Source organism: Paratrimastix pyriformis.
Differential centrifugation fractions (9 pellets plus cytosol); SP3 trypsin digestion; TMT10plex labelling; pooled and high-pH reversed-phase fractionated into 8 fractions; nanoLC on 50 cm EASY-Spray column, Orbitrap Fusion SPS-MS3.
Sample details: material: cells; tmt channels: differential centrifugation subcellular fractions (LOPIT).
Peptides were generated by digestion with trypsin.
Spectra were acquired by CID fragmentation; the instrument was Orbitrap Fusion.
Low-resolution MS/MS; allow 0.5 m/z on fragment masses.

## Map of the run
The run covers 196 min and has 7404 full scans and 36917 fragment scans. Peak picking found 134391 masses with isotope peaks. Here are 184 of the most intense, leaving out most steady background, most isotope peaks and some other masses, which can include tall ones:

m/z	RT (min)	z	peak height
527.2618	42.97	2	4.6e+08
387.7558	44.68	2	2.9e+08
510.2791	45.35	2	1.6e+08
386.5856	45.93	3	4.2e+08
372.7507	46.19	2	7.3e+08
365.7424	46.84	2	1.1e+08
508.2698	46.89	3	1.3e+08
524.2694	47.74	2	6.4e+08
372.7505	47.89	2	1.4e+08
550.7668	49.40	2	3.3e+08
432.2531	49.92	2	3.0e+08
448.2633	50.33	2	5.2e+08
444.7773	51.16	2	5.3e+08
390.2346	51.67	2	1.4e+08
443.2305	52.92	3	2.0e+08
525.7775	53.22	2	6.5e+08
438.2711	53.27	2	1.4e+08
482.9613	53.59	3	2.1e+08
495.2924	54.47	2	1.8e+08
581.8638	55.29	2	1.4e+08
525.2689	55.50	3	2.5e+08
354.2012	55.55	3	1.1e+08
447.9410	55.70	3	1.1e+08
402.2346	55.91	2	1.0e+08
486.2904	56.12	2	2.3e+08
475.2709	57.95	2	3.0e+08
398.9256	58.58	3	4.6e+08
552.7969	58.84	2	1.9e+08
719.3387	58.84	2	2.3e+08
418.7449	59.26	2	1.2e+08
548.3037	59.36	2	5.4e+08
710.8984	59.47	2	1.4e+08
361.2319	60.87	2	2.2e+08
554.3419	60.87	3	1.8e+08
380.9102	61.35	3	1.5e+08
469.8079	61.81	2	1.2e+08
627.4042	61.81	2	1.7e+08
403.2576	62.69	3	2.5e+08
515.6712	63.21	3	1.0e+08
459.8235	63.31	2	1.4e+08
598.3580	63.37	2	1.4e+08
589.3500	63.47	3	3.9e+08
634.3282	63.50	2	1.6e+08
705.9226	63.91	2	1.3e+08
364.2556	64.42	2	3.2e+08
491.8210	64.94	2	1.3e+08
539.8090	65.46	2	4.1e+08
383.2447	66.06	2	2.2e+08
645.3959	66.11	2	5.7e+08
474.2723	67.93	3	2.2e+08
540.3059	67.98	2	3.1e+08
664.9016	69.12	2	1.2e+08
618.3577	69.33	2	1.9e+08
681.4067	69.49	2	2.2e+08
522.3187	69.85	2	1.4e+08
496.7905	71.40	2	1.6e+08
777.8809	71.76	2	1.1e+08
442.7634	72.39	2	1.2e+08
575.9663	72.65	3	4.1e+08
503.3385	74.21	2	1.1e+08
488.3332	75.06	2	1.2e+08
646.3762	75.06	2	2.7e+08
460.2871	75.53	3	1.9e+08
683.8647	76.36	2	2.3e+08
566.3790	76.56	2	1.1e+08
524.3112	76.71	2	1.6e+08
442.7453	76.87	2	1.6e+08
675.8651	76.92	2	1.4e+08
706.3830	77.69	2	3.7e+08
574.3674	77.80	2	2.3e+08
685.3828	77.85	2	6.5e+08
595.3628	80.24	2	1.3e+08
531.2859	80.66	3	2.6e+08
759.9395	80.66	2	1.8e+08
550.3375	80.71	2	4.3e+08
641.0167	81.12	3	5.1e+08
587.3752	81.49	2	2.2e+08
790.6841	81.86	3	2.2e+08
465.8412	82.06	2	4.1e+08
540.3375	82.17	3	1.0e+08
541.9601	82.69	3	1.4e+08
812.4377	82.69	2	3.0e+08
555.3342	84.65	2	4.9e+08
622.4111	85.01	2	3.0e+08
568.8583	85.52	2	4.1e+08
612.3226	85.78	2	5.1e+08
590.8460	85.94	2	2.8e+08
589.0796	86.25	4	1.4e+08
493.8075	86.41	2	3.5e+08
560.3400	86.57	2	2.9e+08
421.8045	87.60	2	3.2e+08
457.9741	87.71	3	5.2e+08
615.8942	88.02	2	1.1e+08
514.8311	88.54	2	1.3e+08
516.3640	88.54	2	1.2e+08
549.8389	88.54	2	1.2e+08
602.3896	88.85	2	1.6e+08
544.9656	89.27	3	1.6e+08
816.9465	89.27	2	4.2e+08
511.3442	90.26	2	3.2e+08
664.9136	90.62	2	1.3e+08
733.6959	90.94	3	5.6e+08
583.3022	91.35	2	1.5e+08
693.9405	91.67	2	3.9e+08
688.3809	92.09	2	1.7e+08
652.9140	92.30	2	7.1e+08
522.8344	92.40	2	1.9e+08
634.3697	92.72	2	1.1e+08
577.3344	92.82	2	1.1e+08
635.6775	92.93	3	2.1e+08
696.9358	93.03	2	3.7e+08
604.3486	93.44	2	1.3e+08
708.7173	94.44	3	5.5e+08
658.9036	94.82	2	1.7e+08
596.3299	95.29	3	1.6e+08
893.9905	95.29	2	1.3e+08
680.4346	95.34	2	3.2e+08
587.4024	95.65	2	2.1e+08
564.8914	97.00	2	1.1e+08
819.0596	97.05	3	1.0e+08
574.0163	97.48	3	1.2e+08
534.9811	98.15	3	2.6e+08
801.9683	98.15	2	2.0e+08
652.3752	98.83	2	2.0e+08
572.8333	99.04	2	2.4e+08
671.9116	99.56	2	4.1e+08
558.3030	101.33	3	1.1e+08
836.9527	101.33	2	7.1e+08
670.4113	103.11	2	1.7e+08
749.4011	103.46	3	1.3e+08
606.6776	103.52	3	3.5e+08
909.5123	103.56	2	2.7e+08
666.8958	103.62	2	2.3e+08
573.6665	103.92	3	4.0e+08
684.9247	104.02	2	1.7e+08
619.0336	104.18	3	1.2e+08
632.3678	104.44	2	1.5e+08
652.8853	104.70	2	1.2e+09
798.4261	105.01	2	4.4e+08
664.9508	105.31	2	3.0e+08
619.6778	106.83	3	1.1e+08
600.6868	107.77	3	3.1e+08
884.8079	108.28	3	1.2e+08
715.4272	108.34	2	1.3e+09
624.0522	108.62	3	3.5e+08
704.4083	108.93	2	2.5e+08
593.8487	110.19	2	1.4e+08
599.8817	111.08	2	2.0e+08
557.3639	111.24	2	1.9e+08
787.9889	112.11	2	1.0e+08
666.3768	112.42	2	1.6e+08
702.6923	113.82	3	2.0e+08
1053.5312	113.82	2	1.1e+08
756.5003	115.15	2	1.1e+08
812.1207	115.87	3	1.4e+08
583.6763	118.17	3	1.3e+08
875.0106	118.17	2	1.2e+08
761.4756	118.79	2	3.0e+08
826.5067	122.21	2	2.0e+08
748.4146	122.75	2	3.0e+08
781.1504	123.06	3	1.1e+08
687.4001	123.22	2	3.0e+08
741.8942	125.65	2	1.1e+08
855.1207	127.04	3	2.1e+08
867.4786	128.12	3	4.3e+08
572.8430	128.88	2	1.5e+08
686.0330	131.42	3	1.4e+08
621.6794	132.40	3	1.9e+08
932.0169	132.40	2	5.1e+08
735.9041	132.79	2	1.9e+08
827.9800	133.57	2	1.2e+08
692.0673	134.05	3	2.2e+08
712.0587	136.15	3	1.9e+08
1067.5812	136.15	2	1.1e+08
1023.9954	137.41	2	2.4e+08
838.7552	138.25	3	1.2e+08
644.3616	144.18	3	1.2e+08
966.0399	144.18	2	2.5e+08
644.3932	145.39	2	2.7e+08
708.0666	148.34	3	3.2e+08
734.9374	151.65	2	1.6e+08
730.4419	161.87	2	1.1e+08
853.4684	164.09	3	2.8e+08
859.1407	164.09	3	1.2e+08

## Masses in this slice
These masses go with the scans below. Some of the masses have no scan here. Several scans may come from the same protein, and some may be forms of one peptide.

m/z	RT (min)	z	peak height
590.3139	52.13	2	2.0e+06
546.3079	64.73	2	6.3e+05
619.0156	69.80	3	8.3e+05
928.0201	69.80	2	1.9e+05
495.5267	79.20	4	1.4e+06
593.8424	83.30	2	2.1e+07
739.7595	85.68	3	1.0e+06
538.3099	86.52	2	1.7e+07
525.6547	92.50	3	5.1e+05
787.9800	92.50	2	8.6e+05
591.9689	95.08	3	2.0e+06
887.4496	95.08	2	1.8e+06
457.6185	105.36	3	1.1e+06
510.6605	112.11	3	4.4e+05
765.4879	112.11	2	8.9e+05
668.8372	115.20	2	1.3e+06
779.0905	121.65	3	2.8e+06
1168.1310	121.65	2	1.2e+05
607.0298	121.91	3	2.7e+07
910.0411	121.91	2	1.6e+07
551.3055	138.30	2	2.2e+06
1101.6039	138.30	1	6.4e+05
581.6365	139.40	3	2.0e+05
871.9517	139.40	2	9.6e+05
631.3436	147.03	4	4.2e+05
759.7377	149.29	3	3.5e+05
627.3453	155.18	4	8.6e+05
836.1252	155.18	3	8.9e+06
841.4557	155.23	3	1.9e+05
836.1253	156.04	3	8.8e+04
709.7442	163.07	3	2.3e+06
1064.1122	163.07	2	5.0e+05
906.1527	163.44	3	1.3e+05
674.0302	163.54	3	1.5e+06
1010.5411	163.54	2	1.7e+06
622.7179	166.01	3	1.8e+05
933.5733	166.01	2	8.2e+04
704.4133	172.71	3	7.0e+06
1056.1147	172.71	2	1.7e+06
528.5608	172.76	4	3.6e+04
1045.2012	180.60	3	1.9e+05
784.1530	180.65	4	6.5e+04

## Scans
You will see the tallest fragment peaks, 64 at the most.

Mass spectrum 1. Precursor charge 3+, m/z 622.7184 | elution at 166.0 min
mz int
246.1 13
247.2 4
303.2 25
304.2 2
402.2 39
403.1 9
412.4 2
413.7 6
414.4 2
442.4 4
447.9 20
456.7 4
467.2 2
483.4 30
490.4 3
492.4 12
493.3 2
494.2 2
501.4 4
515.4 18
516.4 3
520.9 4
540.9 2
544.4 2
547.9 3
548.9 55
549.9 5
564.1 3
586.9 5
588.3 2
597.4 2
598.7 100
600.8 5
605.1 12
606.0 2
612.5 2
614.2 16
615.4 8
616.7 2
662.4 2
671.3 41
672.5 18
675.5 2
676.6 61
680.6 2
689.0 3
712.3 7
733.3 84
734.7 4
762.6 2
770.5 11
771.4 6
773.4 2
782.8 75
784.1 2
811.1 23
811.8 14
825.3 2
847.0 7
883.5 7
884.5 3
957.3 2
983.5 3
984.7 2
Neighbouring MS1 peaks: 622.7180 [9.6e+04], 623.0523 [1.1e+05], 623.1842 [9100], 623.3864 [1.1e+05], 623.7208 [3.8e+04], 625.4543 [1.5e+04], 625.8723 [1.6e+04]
Ion assignments: 598.7 (b10^2); 733.3 (b13^2); 782.8 (b14^2); 676.6 (b12^2); 548.9 (b9^2); 671.3 (y7); 402.2 (y4); 483.4 (b8-18^2 or b3-18); 303.2 (y3 or a1); 811.1 (b15^2); 515.4 (y5); 672.5 (y7+i); 614.2 (y6); 246.1 (y2); 492.4 (b8^2); 770.5 (y8); 403.1 (y4+i); 615.4 (y6+i); 712.3 (b5); 883.5 (y9); 771.4 (y8+i); 501.4 (b3); 442.4 (y9^2); 884.5 (y9+i); 516.4 (y5+i); 983.5 (b8)
Putative peptide: [TMT6plex]-TVAPNLSALVGVLVGAR [almost certain, 99%]
From: Nucleolar protein 56 (PAPYR_10545, A0ABQ8UBD6)

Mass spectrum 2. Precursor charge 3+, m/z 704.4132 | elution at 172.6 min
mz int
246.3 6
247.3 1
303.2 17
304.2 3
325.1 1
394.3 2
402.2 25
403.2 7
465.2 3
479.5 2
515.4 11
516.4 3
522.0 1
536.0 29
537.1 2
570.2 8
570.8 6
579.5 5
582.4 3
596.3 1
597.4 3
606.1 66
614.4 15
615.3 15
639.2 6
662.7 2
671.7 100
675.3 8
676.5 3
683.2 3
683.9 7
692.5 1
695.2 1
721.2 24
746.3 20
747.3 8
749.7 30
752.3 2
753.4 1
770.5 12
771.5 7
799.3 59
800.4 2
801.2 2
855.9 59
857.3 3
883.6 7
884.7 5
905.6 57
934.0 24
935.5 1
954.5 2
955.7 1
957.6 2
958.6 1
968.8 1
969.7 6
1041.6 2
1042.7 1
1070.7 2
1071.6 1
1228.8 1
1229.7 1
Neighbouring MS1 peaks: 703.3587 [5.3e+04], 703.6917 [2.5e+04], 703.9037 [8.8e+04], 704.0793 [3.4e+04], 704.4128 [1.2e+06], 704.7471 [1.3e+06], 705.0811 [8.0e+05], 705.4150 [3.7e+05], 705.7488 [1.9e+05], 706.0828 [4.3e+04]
Relative to scan 1, the neutral mass is about 245.08 Da heavier. The peaks in common include that scan's y2, y4, y5, y6, y8 and y9. Moved by the same mass, divided by the ion's charge: scan 1's b3 to 746.3 (b5 here), b5 to 957.6 (b7 here), b8^2 to 615.3 (b10^2 here), b9^2 to 671.7 (b11^2 here), b10^2 to 721.2 (b12^2 here).
Ion assignments: 671.7 (b11^2); 606.1 (b10-18^2); 799.3 (b14^2); 855.9 (b15^2); 749.7 (b13^2); 536.0 (b8^2); 402.2 (y4); 721.2 (b12^2); 934.0 (b17^2); 746.3 (b5); 303.2 (y3); 615.3 (b10^2); 614.4 (y6); 770.5 (y8); 515.4 (y5); 747.3 (b5+i); 883.6 (y9); 771.5 (y8+i); 403.2 (y4+i); 683.9 (y14^2); 246.3 (y2); 579.5 (b9^2); 884.7 (y9+i); 516.4 (y5+i); 597.4 (y6-17); 1041.6 (y11); 957.6 (b7); 1042.7 (y11+i); 958.6 (b7+i)
Putative peptide: [TMT6plex]-MNTVAPNLSALVGVLVGAR [almost certain, 99%]
From: Nucleolar protein 56 (PAPYR_10545, A0ABQ8UBD6)

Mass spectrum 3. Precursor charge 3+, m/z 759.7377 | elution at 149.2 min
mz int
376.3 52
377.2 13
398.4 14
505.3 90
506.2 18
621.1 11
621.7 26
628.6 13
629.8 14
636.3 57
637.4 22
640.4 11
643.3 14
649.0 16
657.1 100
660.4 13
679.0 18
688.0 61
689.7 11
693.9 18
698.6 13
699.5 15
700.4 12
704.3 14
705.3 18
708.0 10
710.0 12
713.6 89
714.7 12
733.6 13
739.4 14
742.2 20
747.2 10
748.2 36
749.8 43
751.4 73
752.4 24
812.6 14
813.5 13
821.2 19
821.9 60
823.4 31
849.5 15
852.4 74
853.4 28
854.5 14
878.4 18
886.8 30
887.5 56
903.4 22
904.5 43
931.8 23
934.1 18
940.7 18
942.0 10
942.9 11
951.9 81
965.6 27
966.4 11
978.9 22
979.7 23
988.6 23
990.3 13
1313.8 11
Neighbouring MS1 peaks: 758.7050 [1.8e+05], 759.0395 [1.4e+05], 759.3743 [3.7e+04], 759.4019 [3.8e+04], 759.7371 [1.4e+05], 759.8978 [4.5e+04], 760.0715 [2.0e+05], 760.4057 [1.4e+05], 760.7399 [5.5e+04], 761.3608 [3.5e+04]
Ion assignments: 657.1 (b11^2); 505.3 (y2); 713.6 (b12^2); 951.9 (b16^2); 852.4 (y5); 751.4 (y4); 688.0 (y10^2); 636.3 (y3); 376.3 (y1); 886.8 (b15^2); 853.4 (y5+i); 965.6 (y6); 752.4 (y4+i); 903.4 (b7); 637.4 (y3+i); 506.2 (y2+i); 679.0 (y10-18^2); 940.7 (y14^2); 812.6 (b14-18^2); 377.2 (y1+i); 966.4 (y6+i)
Putative peptide: FHLPNFFPQLALTDMEK[TMT6plex] [almost certain, 99%]
From: Nucleolar protein 56 (PAPYR_10545, A0ABQ8UBD6)

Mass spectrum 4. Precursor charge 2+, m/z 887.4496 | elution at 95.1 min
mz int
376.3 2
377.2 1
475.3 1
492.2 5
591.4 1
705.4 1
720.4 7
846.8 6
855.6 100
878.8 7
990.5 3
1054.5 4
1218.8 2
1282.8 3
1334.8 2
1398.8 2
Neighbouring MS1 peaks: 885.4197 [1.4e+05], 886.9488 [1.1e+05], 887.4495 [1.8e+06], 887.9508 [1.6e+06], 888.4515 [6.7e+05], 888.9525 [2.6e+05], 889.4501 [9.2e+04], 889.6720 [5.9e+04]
Ion assignments: 720.4 (y4); 492.2 (b2); 1054.5 (b7); 1282.8 (y9); 376.3 (y1); 1398.8 (b10); 591.4 (b3); 705.4 (b4)
Putative peptide: [TMT6plex]-FDVNSM[Oxidation]DNMVK[TMT6plex] [almost certain, 99%]
From: Nucleolar protein 56 (PAPYR_10545, A0ABQ8UBD6)

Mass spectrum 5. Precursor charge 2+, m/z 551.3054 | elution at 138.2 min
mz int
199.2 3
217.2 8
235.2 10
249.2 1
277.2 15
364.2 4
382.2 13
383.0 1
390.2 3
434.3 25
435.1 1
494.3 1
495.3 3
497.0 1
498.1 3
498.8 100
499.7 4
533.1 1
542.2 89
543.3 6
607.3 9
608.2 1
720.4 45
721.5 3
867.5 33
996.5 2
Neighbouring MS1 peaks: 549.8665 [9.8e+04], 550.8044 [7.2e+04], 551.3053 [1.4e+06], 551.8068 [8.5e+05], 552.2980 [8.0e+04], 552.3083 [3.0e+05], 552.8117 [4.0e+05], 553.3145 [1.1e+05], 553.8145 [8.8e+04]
Ion assignments: 542.2 (p-18^2); 720.4 (b4); 867.5 (b5); 382.2 (y3); 235.2 (y2); 607.3 (b3); 217.2 (y2-18); 364.2 (y3-18); 495.3 (y4); 721.5 (b4+i); 996.5 (b6); 494.3 (b2); 383.0 (y3+i); 608.2 (b3+i)
Putative peptide: [TMT6plex]-TYLLFES [almost certain, 99%]
From: Nucleolar protein 56 (PAPYR_10545, A0ABQ8UBD6)

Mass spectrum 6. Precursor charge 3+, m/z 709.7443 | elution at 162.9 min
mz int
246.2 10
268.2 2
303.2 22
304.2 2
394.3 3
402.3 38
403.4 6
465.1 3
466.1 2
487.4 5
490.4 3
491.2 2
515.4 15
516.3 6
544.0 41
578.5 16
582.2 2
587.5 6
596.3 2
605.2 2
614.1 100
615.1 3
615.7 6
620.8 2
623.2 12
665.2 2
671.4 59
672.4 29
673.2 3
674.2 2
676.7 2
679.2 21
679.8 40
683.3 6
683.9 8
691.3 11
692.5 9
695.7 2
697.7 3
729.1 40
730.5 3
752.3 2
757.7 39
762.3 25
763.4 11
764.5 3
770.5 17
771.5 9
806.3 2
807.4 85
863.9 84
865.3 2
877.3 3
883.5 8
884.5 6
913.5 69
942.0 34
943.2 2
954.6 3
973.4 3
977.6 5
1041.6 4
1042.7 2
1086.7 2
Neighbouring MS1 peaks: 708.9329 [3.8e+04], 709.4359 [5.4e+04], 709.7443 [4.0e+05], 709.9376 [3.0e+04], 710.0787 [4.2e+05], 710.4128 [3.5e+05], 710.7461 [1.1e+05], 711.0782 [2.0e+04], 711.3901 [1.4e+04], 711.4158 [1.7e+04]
Relative to scan 2, this peptide measures about 15.99 Da heavier. The peaks in common include that scan's y2, y3, y4, y5, y8, y9 and y11. Moved by the same mass, divided by the ion's charge: that scan's b5 to 762.3, b7 to 973.4, b8^2 to 544.0, b9^2 to 587.5, b10^2 to 623.2.
Ion assignments: 614.1 (y6 or b10-18^2); 807.4 (b14^2); 863.9 (b15^2); 913.5 (b16^2); 671.4 (y7); 544.0 (b8^2); 729.1 (b12^2); 679.8 (b11^2); 757.7 (b13^2); 402.3 (y4); 942.0 (b17^2); 672.4 (y7+i); 762.3 (b5); 303.2 (y3); 770.5 (y8); 515.4 (y5); 623.2 (b10^2); 763.4 (b5+i); 691.3 (b4); 246.2 (y2); 771.5 (y8+i); 883.5 (y9); 516.3 (y5+i); 587.5 (b9^2); 403.4 (y4+i); 884.5 (y9+i); 1041.6 (y11); 973.4 (b7); 954.6 (y10); 1042.7 (y11+i); 1086.7 (b8)
Putative peptide: [TMT6plex]-M[Oxidation]NTVAPNLSALVGVLVGAR [almost certain, 99%]
From: Nucleolar protein 56 (PAPYR_10545, A0ABQ8UBD6)

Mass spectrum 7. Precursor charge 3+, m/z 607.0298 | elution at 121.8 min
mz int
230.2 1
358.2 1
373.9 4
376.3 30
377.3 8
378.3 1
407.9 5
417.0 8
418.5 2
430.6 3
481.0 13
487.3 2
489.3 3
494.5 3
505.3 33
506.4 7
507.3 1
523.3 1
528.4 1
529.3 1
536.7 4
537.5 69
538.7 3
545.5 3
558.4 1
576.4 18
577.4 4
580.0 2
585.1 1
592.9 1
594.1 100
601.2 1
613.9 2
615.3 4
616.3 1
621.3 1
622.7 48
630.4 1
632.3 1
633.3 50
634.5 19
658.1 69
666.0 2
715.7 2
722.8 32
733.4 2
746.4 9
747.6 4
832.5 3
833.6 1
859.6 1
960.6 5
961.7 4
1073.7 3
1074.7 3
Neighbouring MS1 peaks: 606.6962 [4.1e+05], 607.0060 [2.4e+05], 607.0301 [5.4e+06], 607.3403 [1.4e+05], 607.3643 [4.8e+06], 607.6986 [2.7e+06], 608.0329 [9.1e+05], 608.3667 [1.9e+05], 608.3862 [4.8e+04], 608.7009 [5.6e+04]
Ion assignments: 594.1 (b9^2); 537.5 (b8^2); 658.1 (b11^2); 633.3 (y4); 622.7 (b10^2); 505.3 (y2); 722.8 (b12^2); 376.3 (y1); 634.5 (y4+i); 576.4 (y3); 481.0 (b7^2); 746.4 (y5); 417.0 (b6^2); 506.4 (y2+i); 960.6 (b7); 407.9 (b6-18^2); 373.9 (y5^2); 577.4 (y3+i); 961.7 (b7+i); 747.6 (y5+i); 545.5 (b3); 832.5 (b6); 1073.7 (b8); 430.6 (y6^2); 494.5 (y7^2); 833.6 (b6+i); 859.6 (y6)
Putative peptide: [TMT6plex]-FPASTVQILGAEK[TMT6plex] [almost certain, 99%]
From: Nucleolar protein 56 (PAPYR_10545, A0ABQ8UBD6)

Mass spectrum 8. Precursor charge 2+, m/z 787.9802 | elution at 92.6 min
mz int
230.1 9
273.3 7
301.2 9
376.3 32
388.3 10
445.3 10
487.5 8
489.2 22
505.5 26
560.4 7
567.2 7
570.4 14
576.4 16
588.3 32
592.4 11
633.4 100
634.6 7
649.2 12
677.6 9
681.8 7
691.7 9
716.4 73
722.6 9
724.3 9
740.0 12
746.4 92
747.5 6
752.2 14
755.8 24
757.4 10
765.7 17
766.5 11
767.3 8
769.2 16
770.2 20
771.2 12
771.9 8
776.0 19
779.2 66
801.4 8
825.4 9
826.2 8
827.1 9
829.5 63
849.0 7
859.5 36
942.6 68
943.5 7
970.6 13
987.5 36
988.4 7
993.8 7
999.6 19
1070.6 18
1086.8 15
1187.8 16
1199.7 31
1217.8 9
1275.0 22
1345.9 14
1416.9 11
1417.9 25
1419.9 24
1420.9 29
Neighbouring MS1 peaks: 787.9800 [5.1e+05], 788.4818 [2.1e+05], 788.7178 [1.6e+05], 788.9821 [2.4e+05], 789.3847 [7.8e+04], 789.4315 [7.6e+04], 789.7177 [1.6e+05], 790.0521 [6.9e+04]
Compared with scan 7, the neutral mass is about 244.12 Da lighter. Shared peaks include scan 7's y1, y2, y3, y4, y5 and y6. Moved by the same mass: scan 7's b3 to 301.2 (b1 here), b6 to 588.3 (b4 here), b7 to 716.4 (b5 here), b8 to 829.5 (b6 here).
Ion assignments: 633.4 (y4); 746.4 (y5); 716.4 (b5); 942.6 (b7); 779.2 (p-18^2); 829.5 (b6); 859.5 (y6); 987.5 (y7); 376.3 (y1); 588.3 (b4); 1199.7 (b10); 505.5 (y2); 489.2 (b3); 999.6 (b8); 1070.6 (b9); 1187.8 (y9); 576.4 (y3); 1086.8 (y8); 570.4 (b4-18); 970.6 (y7-17); 388.3 (b2); 301.2 (b1); 988.4 (y7+i); 560.4 (a4); 943.5 (b7+i); 273.3 (a1); 747.5 (y5+i)
Putative peptide: [TMT6plex]-ASTVQILGAEK[TMT6plex] [almost certain, 99%]
From: Nucleolar protein 56 (PAPYR_10545, A0ABQ8UBD6)

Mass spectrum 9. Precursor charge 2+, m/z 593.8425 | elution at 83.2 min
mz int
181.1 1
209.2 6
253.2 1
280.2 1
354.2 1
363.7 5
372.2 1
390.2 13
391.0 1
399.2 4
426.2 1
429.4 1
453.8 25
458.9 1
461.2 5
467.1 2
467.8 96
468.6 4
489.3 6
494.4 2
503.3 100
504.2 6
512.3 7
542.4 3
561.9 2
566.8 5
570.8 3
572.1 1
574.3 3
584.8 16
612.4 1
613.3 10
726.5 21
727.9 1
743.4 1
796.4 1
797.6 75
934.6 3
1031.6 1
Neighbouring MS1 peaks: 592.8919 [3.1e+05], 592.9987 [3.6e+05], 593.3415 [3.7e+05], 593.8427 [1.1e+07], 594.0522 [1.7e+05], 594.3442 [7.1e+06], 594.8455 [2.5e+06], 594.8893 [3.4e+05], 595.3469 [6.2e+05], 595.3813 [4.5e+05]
Ion assignments: 503.3 (b8^2); 467.8 (b7^2); 797.6 (b6); 726.5 (b5); 584.8 (p-18^2); 390.2 (y3); 613.3 (b4); 461.2 (y4); 542.4 (b3); 574.3 (y5); 934.6 (b7)
Putative peptide: [TMT6plex]-AQLALAHAY [almost certain, 99%]
From: Nucleolar protein 56 (PAPYR_10545, A0ABQ8UBD6)

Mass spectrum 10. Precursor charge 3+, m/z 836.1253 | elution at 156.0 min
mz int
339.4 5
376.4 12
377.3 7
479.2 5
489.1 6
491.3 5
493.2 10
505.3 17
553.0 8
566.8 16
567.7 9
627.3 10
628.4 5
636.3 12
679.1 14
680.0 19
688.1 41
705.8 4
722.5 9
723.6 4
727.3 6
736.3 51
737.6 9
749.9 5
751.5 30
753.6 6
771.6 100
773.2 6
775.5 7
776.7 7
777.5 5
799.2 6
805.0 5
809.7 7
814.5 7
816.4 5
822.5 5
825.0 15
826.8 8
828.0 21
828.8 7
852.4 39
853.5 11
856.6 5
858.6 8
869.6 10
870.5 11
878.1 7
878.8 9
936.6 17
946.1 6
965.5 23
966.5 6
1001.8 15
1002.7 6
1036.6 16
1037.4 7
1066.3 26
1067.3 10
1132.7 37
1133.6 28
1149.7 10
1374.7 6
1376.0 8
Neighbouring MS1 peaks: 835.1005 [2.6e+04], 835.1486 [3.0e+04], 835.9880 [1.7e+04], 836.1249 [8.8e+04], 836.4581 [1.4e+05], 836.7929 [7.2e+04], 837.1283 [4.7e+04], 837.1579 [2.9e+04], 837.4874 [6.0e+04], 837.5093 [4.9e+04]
Against scan 3, this peptide measures about 229.16 Da heavier. The peaks in common include that scan's y2, y3, y4, y5, y6 and y10^2. Shifted by that mass, divided by the ion's charge: scan 3's b7 to 1132.7, b11^2 to 771.6, b12^2 to 828.0, b15^2 to 1001.8, b16^2 to 1066.3.
Ion assignments: 771.6 (b11^2); 736.3 (b10^2); 688.1 (y10^2); 852.4 (y5); 1132.7 (b7); 751.5 (y4); 1133.6 (b7+i); 1066.3 (b16^2); 965.5 (y6); 828.0 (b12^2); 505.3 (y2); 1036.6 (y7); 1001.8 (b15^2); 679.1 (y10-18^2 or b9^2); 376.4 (y1 or y4^2); 636.3 (y3); 853.5 (y5+i); 627.3 (b3); 1149.7 (y8); 493.2 (b6^2); 869.6 (b13-18^2); 878.8 (b13^2); 1037.4 (y7+i); 377.3 (b1); 1374.7 (y10); 966.5 (y6+i); 628.4 (b3+i)
Putative peptide: [TMT6plex]-FHLPNFFPQLALTDMEK[TMT6plex] [almost certain, 99%]
From: Nucleolar protein 56 (PAPYR_10545, A0ABQ8UBD6)

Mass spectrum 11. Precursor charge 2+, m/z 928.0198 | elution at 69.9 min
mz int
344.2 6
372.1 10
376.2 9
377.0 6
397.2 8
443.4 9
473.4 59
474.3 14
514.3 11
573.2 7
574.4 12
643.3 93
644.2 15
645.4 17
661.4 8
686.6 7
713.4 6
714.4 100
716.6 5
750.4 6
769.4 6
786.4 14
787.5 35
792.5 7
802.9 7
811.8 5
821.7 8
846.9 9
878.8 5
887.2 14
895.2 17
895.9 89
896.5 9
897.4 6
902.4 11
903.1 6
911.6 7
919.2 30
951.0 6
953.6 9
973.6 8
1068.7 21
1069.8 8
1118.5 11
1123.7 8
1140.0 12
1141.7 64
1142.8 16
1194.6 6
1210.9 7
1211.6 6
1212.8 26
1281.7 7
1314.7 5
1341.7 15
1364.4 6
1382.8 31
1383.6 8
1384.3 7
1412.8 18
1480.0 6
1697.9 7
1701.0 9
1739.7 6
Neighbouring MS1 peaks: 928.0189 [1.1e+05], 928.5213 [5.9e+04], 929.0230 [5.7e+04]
Ion assignments: 714.4 (b6); 643.3 (b5); 1141.7 (y10); 473.4 (y2); 787.5 (y6); 1382.8 (b14); 919.2 (p-18^2); 1212.8 (y11); 1068.7 (b10); 1412.8 (y13); 645.4 (y4); 1142.8 (y10+i); 1341.7 (y12); 644.2 (b5+i); 474.3 (y2+i); 574.4 (y3); 514.3 (b4); 902.4 (y7); 372.1 (b2); 376.2 (y1); 443.4 (b3); 953.6 (b9); 973.6 (y8); 1123.7 (y10-18); 1069.8 (b10+i); 1281.7 (b13); 1210.9 (b12); 1480.0 (b15); 344.2 (a2); 716.6 (y5)
Putative peptide: [TMT6plex]-AAAAEAPAADAAATPK[TMT6plex] [almost certain, 99%]
From: Nucleolar protein 56 (PAPYR_10545, A0ABQ8UBD6)

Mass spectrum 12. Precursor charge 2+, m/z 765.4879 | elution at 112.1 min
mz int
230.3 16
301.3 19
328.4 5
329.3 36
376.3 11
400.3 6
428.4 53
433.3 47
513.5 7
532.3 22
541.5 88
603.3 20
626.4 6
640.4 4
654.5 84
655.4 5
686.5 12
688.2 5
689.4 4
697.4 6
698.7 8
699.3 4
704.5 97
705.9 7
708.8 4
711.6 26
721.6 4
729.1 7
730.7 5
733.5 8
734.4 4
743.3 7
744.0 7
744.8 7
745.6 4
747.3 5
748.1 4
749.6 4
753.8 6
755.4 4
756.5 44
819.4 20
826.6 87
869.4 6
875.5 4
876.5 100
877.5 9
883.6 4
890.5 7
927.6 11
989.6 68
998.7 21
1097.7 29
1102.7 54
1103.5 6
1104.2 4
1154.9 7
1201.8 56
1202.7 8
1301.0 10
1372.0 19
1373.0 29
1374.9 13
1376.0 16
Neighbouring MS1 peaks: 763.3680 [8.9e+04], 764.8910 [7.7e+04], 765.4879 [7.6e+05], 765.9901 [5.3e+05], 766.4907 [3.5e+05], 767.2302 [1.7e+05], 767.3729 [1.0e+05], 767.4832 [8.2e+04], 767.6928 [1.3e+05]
Ion assignments: 876.5 (y7); 704.5 (y5); 541.5 (b3); 826.6 (b6); 654.5 (b4); 989.6 (y8); 1201.8 (y10); 1102.7 (y9); 428.4 (b2); 433.3 (y2); 756.5 (p-18^2); 329.3 (b1); 1097.7 (b9); 711.6 (b5); 532.3 (y3); 998.7 (b8); 603.3 (y4); 819.4 (y6); 301.3 (a1); 686.5 (y5-18); 376.3 (y1); 927.6 (b7); 877.5 (y7+i); 1202.7 (y10+i); 1154.9 (b10); 513.5 (a3); 400.3 (a2); 655.4 (b4+i)
Putative peptide: [TMT6plex]-VVLLGDTAVGK[TMT6plex] [almost certain, 99%]
From: GTP-binding protein (PAPYR_4353, A0ABQ8UQJ9)

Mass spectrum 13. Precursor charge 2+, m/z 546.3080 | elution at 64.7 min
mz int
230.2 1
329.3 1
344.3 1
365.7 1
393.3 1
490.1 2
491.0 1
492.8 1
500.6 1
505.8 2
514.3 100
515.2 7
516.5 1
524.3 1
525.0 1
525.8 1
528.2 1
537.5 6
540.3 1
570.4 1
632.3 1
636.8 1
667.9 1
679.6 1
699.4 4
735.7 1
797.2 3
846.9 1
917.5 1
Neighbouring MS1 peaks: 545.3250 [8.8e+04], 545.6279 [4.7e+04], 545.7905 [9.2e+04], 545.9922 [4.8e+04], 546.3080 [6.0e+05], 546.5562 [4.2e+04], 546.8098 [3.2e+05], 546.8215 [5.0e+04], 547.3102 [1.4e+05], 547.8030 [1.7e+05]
Ion assignments: 537.5 (p-18^2); 699.4 (b4)
Putative peptide: [TMT6plex]-NILEM[Oxidation]AR [highly likely, 90%]
From: Nucleolar protein 56 (PAPYR_10545, A0ABQ8UBD6)

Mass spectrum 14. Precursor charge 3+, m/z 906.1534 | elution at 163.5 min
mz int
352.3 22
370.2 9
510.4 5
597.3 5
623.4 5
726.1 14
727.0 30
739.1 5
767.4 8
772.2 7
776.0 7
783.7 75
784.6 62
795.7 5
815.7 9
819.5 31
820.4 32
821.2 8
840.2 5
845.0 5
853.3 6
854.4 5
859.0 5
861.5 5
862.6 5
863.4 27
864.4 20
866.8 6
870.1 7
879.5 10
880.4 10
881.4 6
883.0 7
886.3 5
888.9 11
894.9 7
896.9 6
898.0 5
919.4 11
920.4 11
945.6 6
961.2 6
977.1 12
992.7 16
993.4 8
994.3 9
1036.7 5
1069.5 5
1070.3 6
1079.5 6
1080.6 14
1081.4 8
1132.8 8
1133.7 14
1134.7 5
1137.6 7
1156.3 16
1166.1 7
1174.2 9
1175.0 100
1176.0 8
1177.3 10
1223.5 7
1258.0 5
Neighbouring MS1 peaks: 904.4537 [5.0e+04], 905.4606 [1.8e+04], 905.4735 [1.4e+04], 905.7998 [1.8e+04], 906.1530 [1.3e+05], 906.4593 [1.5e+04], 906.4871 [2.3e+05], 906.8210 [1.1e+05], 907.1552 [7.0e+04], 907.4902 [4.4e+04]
Ion assignments: -
Putative peptide: no confident match

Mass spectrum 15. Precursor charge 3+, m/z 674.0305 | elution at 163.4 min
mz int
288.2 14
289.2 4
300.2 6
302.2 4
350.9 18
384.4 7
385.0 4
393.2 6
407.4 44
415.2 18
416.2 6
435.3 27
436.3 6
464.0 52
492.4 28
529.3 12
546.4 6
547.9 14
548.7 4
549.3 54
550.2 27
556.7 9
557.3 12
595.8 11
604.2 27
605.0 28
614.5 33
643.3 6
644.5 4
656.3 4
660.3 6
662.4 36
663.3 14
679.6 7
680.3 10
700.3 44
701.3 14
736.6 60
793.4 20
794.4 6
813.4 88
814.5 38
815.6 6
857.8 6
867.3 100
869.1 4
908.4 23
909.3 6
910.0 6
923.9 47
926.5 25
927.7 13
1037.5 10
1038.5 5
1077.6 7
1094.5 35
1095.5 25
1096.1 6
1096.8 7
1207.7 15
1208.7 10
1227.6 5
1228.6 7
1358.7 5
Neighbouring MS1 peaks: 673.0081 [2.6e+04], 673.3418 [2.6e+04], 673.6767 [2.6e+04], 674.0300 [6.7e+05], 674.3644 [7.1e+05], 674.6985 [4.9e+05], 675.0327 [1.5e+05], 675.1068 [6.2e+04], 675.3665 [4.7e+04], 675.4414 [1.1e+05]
Ion assignments: 867.3 (b14^2); 813.4 (b6); 736.6 (b12^2); 549.3 (y4); 464.0 (b7^2); 923.9 (b15^2); 407.4 (b6^2); 700.3 (b5); 814.5 (b6+i); 662.4 (y5); 1094.5 (y9); 614.5 (b10^2); 492.4 (b8^2); 435.3 (y3); 604.2 (y10^2); 926.5 (b7); 1095.5 (y9+i); 908.4 (y7); 793.4 (y6); 350.9 (b5^2); 1207.7 (y10); 663.3 (y5+i); 701.3 (b5+i); 288.2 (y2); 547.9 (y9^2 or b9-18^2); 529.3 (b3); 557.3 (b9^2); 680.3 (b11^2 or y12-18^2); 1208.7 (y10+i); 1037.5 (y8); 909.3 (y7+i); 643.3 (b4); 794.4 (y6+i); 436.3 (y3+i); 1227.6 (b10); 1038.5 (y8+i); 1358.7 (b11)
Putative peptide: [TMT6plex]-DLANGILGEDMINFLR [almost certain, 99%]
From: Nucleolar protein 56 (PAPYR_10545, A0ABQ8UBD6)

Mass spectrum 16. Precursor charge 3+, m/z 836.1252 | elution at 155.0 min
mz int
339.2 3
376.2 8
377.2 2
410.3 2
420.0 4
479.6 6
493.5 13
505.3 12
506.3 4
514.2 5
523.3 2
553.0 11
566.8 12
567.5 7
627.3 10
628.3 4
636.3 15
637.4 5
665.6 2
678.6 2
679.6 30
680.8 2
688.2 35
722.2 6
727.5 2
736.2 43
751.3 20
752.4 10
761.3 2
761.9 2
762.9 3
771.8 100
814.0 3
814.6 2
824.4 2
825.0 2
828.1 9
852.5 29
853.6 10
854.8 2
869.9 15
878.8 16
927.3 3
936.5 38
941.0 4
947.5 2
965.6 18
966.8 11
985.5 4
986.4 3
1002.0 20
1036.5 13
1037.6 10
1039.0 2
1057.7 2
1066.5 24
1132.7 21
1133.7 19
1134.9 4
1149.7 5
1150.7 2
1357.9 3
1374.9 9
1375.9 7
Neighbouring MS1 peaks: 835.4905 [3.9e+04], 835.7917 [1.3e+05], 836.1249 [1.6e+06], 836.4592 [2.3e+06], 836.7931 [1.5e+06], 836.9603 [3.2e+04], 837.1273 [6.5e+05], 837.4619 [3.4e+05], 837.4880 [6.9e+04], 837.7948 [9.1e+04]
The same precursor as scan 10. Shared peaks include scan 10's y2, y3, y4, y5, y6, y7, y8 and y10^2.
Ion assignments: 771.8 (b11^2); 736.2 (b10^2); 936.5 (b14^2); 688.2 (y10^2); 679.6 (b9^2); 852.5 (y5); 1132.7 (b7); 751.3 (y4); 1133.7 (b7+i); 965.6 (y6); 878.8 (b13^2); 869.9 (b13-17^2 or b13-18^2); 636.3 (y3); 1036.5 (y7); 493.5 (b6^2); 505.3 (y2); 853.6 (y5+i); 627.3 (b3); 1037.6 (y7+i); 752.4 (y4+i); 828.1 (b12^2); 376.2 (y1); 1149.7 (y8); 637.4 (y3+i); 514.2 (b2); 628.3 (b3+i); 506.3 (y2+i); 985.5 (b6); 986.4 (b6+i); 377.2 (b1); 1150.7 (y8+i)
Putative peptide: [TMT6plex]-FHLPNFFPQLALTDMEK[TMT6plex] [almost certain, 99%]
From: Nucleolar protein 56 (PAPYR_10545, A0ABQ8UBD6)

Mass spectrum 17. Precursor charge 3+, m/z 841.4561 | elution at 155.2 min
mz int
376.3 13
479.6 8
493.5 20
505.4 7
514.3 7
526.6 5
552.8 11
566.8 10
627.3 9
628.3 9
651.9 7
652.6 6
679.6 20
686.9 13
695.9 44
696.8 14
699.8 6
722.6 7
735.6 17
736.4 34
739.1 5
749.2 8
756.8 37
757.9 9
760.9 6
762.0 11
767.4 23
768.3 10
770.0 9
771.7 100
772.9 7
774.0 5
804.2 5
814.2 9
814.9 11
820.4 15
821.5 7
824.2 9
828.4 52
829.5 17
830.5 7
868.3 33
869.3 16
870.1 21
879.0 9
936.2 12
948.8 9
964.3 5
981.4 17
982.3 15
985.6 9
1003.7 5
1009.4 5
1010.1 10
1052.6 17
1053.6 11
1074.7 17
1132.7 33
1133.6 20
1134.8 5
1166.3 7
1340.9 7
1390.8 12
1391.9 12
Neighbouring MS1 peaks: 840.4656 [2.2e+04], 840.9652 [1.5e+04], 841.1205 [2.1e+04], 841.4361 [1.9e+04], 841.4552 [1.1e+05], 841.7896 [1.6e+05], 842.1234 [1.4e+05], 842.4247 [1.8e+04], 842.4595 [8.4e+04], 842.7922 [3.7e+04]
Against scan 10, the neutral mass is about 15.99 Da heavier. Recurring here: scan 10's b3, b6^2, b7, b11^2, b12^2, b13^2 and y2. Moved by the same mass, divided by the ion's charge: scan 10's b15^2 to 1009.4, y3 to 652.6, y4 to 767.4, y5 to 868.3, y6 to 981.4.
Ion assignments: 771.7 (b11^2); 828.4 (b12^2); 695.9 (y10^2); 1132.7 (b7); 868.3 (y5); 767.4 (y4); 1133.6 (b7+i); 679.6 (b9^2); 493.5 (b6^2); 1052.6 (y7); 981.4 (y6); 869.3 (y5+i); 820.4 (b5-18); 686.9 (y10-18^2); 376.3 (y1); 1390.8 (y10); 936.2 (b14^2); 1391.9 (y10+i); 1053.6 (y7+i); 566.8 (b7^2); 768.3 (y4+i); 985.6 (b6); 627.3 (b3); 948.8 (y14^2); 879.0 (b13^2); 514.3 (b2); 505.4 (y2); 652.6 (y3); 1009.4 (b15^2)
Putative peptide: [TMT6plex]-FHLPNFFPQLALTDM[Oxidation]EK[TMT6plex] [almost certain, 99%]
From: Nucleolar protein 56 (PAPYR_10545, A0ABQ8UBD6)

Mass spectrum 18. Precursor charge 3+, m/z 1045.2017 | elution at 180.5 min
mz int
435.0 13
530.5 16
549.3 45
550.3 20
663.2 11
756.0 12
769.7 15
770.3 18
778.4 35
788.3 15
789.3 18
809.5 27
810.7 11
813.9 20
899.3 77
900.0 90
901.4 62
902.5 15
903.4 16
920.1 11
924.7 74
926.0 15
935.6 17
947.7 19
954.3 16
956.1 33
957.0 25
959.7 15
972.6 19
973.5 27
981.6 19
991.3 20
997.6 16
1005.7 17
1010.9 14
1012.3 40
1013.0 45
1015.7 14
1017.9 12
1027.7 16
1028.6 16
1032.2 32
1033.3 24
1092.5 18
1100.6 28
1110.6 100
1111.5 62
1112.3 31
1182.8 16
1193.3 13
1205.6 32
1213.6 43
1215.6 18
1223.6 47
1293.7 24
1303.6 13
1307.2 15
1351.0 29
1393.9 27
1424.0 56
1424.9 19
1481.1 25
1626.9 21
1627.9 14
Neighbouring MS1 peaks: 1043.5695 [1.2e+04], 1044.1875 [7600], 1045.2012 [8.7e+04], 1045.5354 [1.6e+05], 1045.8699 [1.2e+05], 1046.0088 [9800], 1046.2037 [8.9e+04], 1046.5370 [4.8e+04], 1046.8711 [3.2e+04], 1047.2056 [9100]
Ion assignments: 1110.6 (y9); 899.3 (b15^2); 924.7 (y7); 901.4 (b6); 1111.5 (y9+i); 1424.0 (b24^2); 1223.6 (y10); 1013.0 (b17^2); 549.3 (y4); 1213.6 (b9); 778.4 (b12^2); 956.1 (b16^2); 1205.6 (y10-18); 1032.2 (b18-18^2); 1100.6 (b8); 1393.9 (y12); 809.5 (y6); 1626.9 (b13); 813.9 (b13^2); 550.3 (y4+i); 972.6 (b7); 1092.5 (y9-18); 770.3 (b5-18); 788.3 (b5); 902.5 (b6+i); 1627.9 (b13+i); 1017.9 (y18^2)
Putative peptide: [TMT6plex]-M[Oxidation]PENALAQINDLANGILGEDM[Oxidation]INFLR [almost certain, 99%]
From: Nucleolar protein 56 (PAPYR_10545, A0ABQ8UBD6)

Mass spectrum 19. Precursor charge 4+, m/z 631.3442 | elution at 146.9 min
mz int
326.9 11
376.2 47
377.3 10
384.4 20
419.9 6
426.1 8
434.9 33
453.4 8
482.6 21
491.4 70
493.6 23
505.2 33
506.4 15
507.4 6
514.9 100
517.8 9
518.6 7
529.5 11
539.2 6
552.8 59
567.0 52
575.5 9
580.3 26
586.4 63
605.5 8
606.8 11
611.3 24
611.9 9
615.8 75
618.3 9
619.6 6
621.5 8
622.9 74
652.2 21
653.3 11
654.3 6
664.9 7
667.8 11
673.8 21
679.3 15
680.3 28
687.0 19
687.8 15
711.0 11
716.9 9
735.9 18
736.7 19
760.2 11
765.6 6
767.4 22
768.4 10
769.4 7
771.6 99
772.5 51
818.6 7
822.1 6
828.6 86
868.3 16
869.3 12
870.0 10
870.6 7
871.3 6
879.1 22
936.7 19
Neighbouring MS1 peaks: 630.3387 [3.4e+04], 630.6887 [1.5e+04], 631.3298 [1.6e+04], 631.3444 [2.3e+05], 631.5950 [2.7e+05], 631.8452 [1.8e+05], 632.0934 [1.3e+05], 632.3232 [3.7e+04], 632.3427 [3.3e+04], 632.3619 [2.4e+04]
Same neutral mass as scan 17, in a different charge state, but 8 min earlier. The peaks in common include that scan's b7^2, b9^2, b11^2, y1, y2, y3, y4 and y5.
Ion assignments: 771.6 (b11^2); 615.8 (b8^2); 491.4 (y6^2); 567.0 (b7^2); 376.2 (y1); 434.9 (y5^2); 505.2 (y2); 767.4 (y4); 652.2 (y3); 735.9 (b10^2); 868.3 (y5); 679.3 (b9^2); 653.3 (y3+i); 768.4 (y4+i); 419.9 (b5^2)
Putative peptide: [TMT6plex]-FHLPNFFPQLALTDM[Oxidation]EK[TMT6plex] [almost certain, 99%]
From: Nucleolar protein 56 (PAPYR_10545, A0ABQ8UBD6)

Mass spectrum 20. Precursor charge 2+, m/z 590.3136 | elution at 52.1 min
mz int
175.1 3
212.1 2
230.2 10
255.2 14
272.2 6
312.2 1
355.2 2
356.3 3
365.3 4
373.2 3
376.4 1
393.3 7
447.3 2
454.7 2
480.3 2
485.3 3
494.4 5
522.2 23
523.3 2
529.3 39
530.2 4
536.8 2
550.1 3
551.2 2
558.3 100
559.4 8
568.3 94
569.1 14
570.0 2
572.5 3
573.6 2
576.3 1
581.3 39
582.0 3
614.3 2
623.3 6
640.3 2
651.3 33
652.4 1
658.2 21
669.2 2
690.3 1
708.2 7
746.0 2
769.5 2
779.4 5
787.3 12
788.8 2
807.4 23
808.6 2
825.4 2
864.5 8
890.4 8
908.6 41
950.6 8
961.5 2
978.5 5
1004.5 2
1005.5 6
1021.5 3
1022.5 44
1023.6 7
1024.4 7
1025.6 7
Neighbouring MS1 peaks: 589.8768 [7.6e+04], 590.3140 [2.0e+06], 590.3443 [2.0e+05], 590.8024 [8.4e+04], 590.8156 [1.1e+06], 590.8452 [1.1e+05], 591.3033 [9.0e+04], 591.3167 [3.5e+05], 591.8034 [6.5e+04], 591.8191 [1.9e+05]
Ion assignments: 908.6 (b6); 529.3 (y5); 581.3 (p-18^2); 651.3 (b3); 522.2 (b2); 807.4 (b5); 658.2 (y6); 255.2 (y2-17); 787.3 (y7); 890.4 (b6-18); 708.2 (b4); 393.3 (b1); 272.2 (y2); 623.3 (a3); 1005.5 (b7); 779.4 (a5); 530.2 (y5+i); 365.3 (a1); 175.1 (y1); 373.2 (y3); 808.6 (b5+i); 523.3 (b2+i); 652.4 (b3+i)
Putative peptide: [TMT6plex]-YEEGVTPR [almost certain, 99%]
From: Nucleolar protein 56 (PAPYR_10545, A0ABQ8UBD6)

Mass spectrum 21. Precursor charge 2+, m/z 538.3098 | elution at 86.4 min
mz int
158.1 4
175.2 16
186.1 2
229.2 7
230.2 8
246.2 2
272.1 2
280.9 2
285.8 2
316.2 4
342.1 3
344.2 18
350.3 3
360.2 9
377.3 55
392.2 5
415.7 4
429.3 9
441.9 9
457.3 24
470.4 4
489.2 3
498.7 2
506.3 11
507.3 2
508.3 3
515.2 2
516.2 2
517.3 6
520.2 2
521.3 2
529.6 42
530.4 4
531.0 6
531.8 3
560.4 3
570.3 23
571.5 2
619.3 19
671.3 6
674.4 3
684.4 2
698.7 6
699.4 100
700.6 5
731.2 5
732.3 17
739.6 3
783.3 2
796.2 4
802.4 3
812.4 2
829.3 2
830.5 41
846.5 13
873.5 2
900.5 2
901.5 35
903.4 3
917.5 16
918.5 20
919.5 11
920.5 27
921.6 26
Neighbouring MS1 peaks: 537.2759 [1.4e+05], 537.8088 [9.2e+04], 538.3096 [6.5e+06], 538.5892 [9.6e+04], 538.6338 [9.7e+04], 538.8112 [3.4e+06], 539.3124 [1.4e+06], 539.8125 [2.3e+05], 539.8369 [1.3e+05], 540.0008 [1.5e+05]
Ion assignments: 699.4 (b4); 377.3 (y3); 529.6 (p-18^2); 830.5 (b5); 901.5 (b6); 457.3 (b2); 570.3 (b3); 619.3 (y5); 344.2 (b1); 732.3 (y6); 175.2 (y1); 506.3 (y4); 429.3 (a2); 360.2 (y3-17); 229.2 (y2-17); 316.2 (a1); 158.1 (y1-17); 489.2 (y4-17); 507.3 (y4+i); 812.4 (b5-18); 246.2 (y2); 571.5 (b3+i)
Putative peptide: [TMT6plex]-NILEMAR [almost certain, 99%]
From: Nucleolar protein 56 (PAPYR_10545, A0ABQ8UBD6)

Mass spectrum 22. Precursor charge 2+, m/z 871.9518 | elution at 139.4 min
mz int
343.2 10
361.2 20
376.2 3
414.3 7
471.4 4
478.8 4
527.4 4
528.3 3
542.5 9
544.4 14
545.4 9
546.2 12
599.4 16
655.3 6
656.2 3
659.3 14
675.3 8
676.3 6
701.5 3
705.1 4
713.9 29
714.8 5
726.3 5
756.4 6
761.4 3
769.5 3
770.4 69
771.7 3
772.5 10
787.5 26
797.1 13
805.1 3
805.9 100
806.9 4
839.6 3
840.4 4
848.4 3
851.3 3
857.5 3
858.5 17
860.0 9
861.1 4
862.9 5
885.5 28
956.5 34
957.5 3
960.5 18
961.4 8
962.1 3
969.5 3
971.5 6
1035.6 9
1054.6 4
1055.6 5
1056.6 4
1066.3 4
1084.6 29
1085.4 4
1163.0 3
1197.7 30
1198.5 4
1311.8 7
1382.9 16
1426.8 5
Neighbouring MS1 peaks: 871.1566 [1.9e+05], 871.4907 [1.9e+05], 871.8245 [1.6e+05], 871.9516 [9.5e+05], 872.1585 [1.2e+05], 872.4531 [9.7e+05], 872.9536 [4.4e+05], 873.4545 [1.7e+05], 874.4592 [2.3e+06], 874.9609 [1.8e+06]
Ion assignments: 770.4 (y7-17); 956.5 (b7); 1197.7 (b9); 1084.6 (b8); 885.5 (b6); 787.5 (y7); 361.2 (b1); 858.5 (y8); 1382.9 (y13); 659.3 (y6); 546.2 (y5); 772.5 (b5); 414.3 (y4-18); 1311.8 (b10); 971.5 (y9); 1426.8 (b11); 840.4 (y8-18); 1085.4 (b8+i); 701.5 (b4); 769.5 (y7-18); 857.5 (a6); 957.5 (b7+i)
Putative peptide: [TMT6plex]-MPENALAQINDLAN [almost certain, 99%]
From: Nucleolar protein 56 (PAPYR_10545, A0ABQ8UBD6)

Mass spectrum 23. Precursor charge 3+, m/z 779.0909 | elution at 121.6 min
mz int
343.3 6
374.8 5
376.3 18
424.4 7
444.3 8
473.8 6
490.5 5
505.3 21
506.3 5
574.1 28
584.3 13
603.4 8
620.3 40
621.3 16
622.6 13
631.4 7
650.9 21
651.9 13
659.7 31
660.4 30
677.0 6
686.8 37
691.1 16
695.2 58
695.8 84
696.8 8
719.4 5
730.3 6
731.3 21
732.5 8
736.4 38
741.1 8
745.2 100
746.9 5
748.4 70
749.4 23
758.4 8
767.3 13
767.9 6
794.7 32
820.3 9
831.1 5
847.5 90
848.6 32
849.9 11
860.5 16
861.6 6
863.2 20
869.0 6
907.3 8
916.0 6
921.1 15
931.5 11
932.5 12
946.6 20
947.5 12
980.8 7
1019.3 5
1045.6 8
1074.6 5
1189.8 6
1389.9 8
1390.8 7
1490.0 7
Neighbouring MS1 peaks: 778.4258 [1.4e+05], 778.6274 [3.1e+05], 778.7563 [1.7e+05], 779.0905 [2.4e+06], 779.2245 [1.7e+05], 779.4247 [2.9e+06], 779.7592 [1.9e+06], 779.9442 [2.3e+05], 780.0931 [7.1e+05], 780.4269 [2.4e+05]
Ion assignments: 745.2 (b13^2); 847.5 (y5); 695.8 (b12^2); 748.4 (y4); 620.3 (y3); 794.7 (b14^2); 848.6 (y5+i); 659.7 (b11^2); 574.1 (b9^2); 749.4 (y4+i); 731.3 (y4-17 or b5); 505.3 (y2); 650.9 (b11-18^2); 946.6 (y6); 376.3 (y1); 860.5 (b6); 621.3 (y3+i); 584.3 (b4); 947.5 (y6+i); 931.5 (b7); 849.9 (b15-18^2 or b15-17^2); 603.4 (y3-17); 1045.6 (b8); 631.4 (b10^2); 424.4 (y5^2); 861.6 (b6+i); 916.0 (b16^2); 473.8 (y6^2); 374.8 (y4^2); 1074.6 (y8); 506.3 (y2+i)
Putative peptide: [TMT6plex]-GIALFEANTDGAVVQDEK[TMT6plex] [almost certain, 99%]
From: Nucleolar protein 56 (PAPYR_10545, A0ABQ8UBD6)

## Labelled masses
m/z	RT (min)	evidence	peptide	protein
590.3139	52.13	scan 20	[TMT6plex]-YEEGVTPR	Nucleolar protein 56 (A0ABQ8UBD6)
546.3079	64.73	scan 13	[TMT6plex]-NILEM[Oxidation]AR	Nucleolar protein 56 (A0ABQ8UBD6)
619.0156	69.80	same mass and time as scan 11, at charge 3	[TMT6plex]-AAAAEAPAADAAATPK[TMT6plex]	Nucleolar protein 56 (A0ABQ8UBD6)
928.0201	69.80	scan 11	[TMT6plex]-AAAAEAPAADAAATPK[TMT6plex]	Nucleolar protein 56 (A0ABQ8UBD6)
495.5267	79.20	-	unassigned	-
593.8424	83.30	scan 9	[TMT6plex]-AQLALAHAY	Nucleolar protein 56 (A0ABQ8UBD6)
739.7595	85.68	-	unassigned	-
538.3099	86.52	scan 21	[TMT6plex]-NILEMAR	Nucleolar protein 56 (A0ABQ8UBD6)
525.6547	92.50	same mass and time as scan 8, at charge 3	[TMT6plex]-ASTVQILGAEK[TMT6plex]	Nucleolar protein 56 (A0ABQ8UBD6)
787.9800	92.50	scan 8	[TMT6plex]-ASTVQILGAEK[TMT6plex]	Nucleolar protein 56 (A0ABQ8UBD6)
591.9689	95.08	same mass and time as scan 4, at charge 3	[TMT6plex]-FDVNSM[Oxidation]DNMVK[TMT6plex]	Nucleolar protein 56 (A0ABQ8UBD6)
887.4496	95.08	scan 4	[TMT6plex]-FDVNSM[Oxidation]DNMVK[TMT6plex]	Nucleolar protein 56 (A0ABQ8UBD6)
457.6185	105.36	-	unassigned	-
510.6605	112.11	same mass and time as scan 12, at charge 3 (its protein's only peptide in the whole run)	[TMT6plex]-VVLLGDTAVGK[TMT6plex]	GTP-binding protein (A0ABQ8UQJ9) (rests on one peptide)
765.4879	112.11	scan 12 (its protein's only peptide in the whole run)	[TMT6plex]-VVLLGDTAVGK[TMT6plex]	GTP-binding protein (A0ABQ8UQJ9) (rests on one peptide)
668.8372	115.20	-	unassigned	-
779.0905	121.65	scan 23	[TMT6plex]-GIALFEANTDGAVVQDEK[TMT6plex]	Nucleolar protein 56 (A0ABQ8UBD6)
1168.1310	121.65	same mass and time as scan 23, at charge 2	[TMT6plex]-GIALFEANTDGAVVQDEK[TMT6plex]	Nucleolar protein 56 (A0ABQ8UBD6)
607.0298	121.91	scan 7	[TMT6plex]-FPASTVQILGAEK[TMT6plex]	Nucleolar protein 56 (A0ABQ8UBD6)
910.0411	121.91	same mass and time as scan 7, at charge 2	[TMT6plex]-FPASTVQILGAEK[TMT6plex]	Nucleolar protein 56 (A0ABQ8UBD6)
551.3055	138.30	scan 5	[TMT6plex]-TYLLFES	Nucleolar protein 56 (A0ABQ8UBD6)
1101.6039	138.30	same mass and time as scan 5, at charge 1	[TMT6plex]-TYLLFES	Nucleolar protein 56 (A0ABQ8UBD6)
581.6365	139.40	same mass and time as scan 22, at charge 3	[TMT6plex]-MPENALAQINDLAN	Nucleolar protein 56 (A0ABQ8UBD6)
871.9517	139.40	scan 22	[TMT6plex]-MPENALAQINDLAN	Nucleolar protein 56 (A0ABQ8UBD6)
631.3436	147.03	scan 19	[TMT6plex]-FHLPNFFPQLALTDM[Oxidation]EK[TMT6plex]	Nucleolar protein 56 (A0ABQ8UBD6)
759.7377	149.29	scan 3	FHLPNFFPQLALTDMEK[TMT6plex]	Nucleolar protein 56 (A0ABQ8UBD6)
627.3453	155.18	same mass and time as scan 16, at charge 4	[TMT6plex]-FHLPNFFPQLALTDMEK[TMT6plex]	Nucleolar protein 56 (A0ABQ8UBD6)
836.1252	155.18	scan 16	[TMT6plex]-FHLPNFFPQLALTDMEK[TMT6plex]	Nucleolar protein 56 (A0ABQ8UBD6)
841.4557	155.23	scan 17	[TMT6plex]-FHLPNFFPQLALTDM[Oxidation]EK[TMT6plex]	Nucleolar protein 56 (A0ABQ8UBD6)
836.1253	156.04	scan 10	[TMT6plex]-FHLPNFFPQLALTDMEK[TMT6plex]	Nucleolar protein 56 (A0ABQ8UBD6)
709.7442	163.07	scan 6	[TMT6plex]-M[Oxidation]NTVAPNLSALVGVLVGAR	Nucleolar protein 56 (A0ABQ8UBD6)
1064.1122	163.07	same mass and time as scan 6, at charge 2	[TMT6plex]-M[Oxidation]NTVAPNLSALVGVLVGAR	Nucleolar protein 56 (A0ABQ8UBD6)
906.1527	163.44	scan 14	unassigned	-
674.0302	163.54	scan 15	[TMT6plex]-DLANGILGEDMINFLR	Nucleolar protein 56 (A0ABQ8UBD6)
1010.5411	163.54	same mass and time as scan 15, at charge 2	[TMT6plex]-DLANGILGEDMINFLR	Nucleolar protein 56 (A0ABQ8UBD6)
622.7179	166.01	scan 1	[TMT6plex]-TVAPNLSALVGVLVGAR	Nucleolar protein 56 (A0ABQ8UBD6)
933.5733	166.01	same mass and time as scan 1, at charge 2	[TMT6plex]-TVAPNLSALVGVLVGAR	Nucleolar protein 56 (A0ABQ8UBD6)
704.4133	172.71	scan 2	[TMT6plex]-MNTVAPNLSALVGVLVGAR	Nucleolar protein 56 (A0ABQ8UBD6)
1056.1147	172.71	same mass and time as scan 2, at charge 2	[TMT6plex]-MNTVAPNLSALVGVLVGAR	Nucleolar protein 56 (A0ABQ8UBD6)
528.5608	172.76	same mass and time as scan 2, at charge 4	[TMT6plex]-MNTVAPNLSALVGVLVGAR	Nucleolar protein 56 (A0ABQ8UBD6)
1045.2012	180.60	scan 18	[TMT6plex]-M[Oxidation]PENALAQINDLANGILGEDM[Oxidation]INFLR	Nucleolar protein 56 (A0ABQ8UBD6)
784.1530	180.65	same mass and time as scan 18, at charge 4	[TMT6plex]-M[Oxidation]PENALAQINDLANGILGEDM[Oxidation]INFLR	Nucleolar protein 56 (A0ABQ8UBD6)

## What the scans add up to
- Scans 1, 2, 3, 4, 5, 6, 7, 8, 9, 10, 11, 13, 15, 16, 17, 18, 19, 20, 21, 22 and 23: 15 peptides of Nucleolar protein 56 (PAPYR_10545, A0ABQ8UBD6). These scans cover residues 820-826, 829-853, 868-893, 942-967, 974-984, 1104-1122, 1136-1148, 1223-1230 and 1249-1264 of its 1322 residues.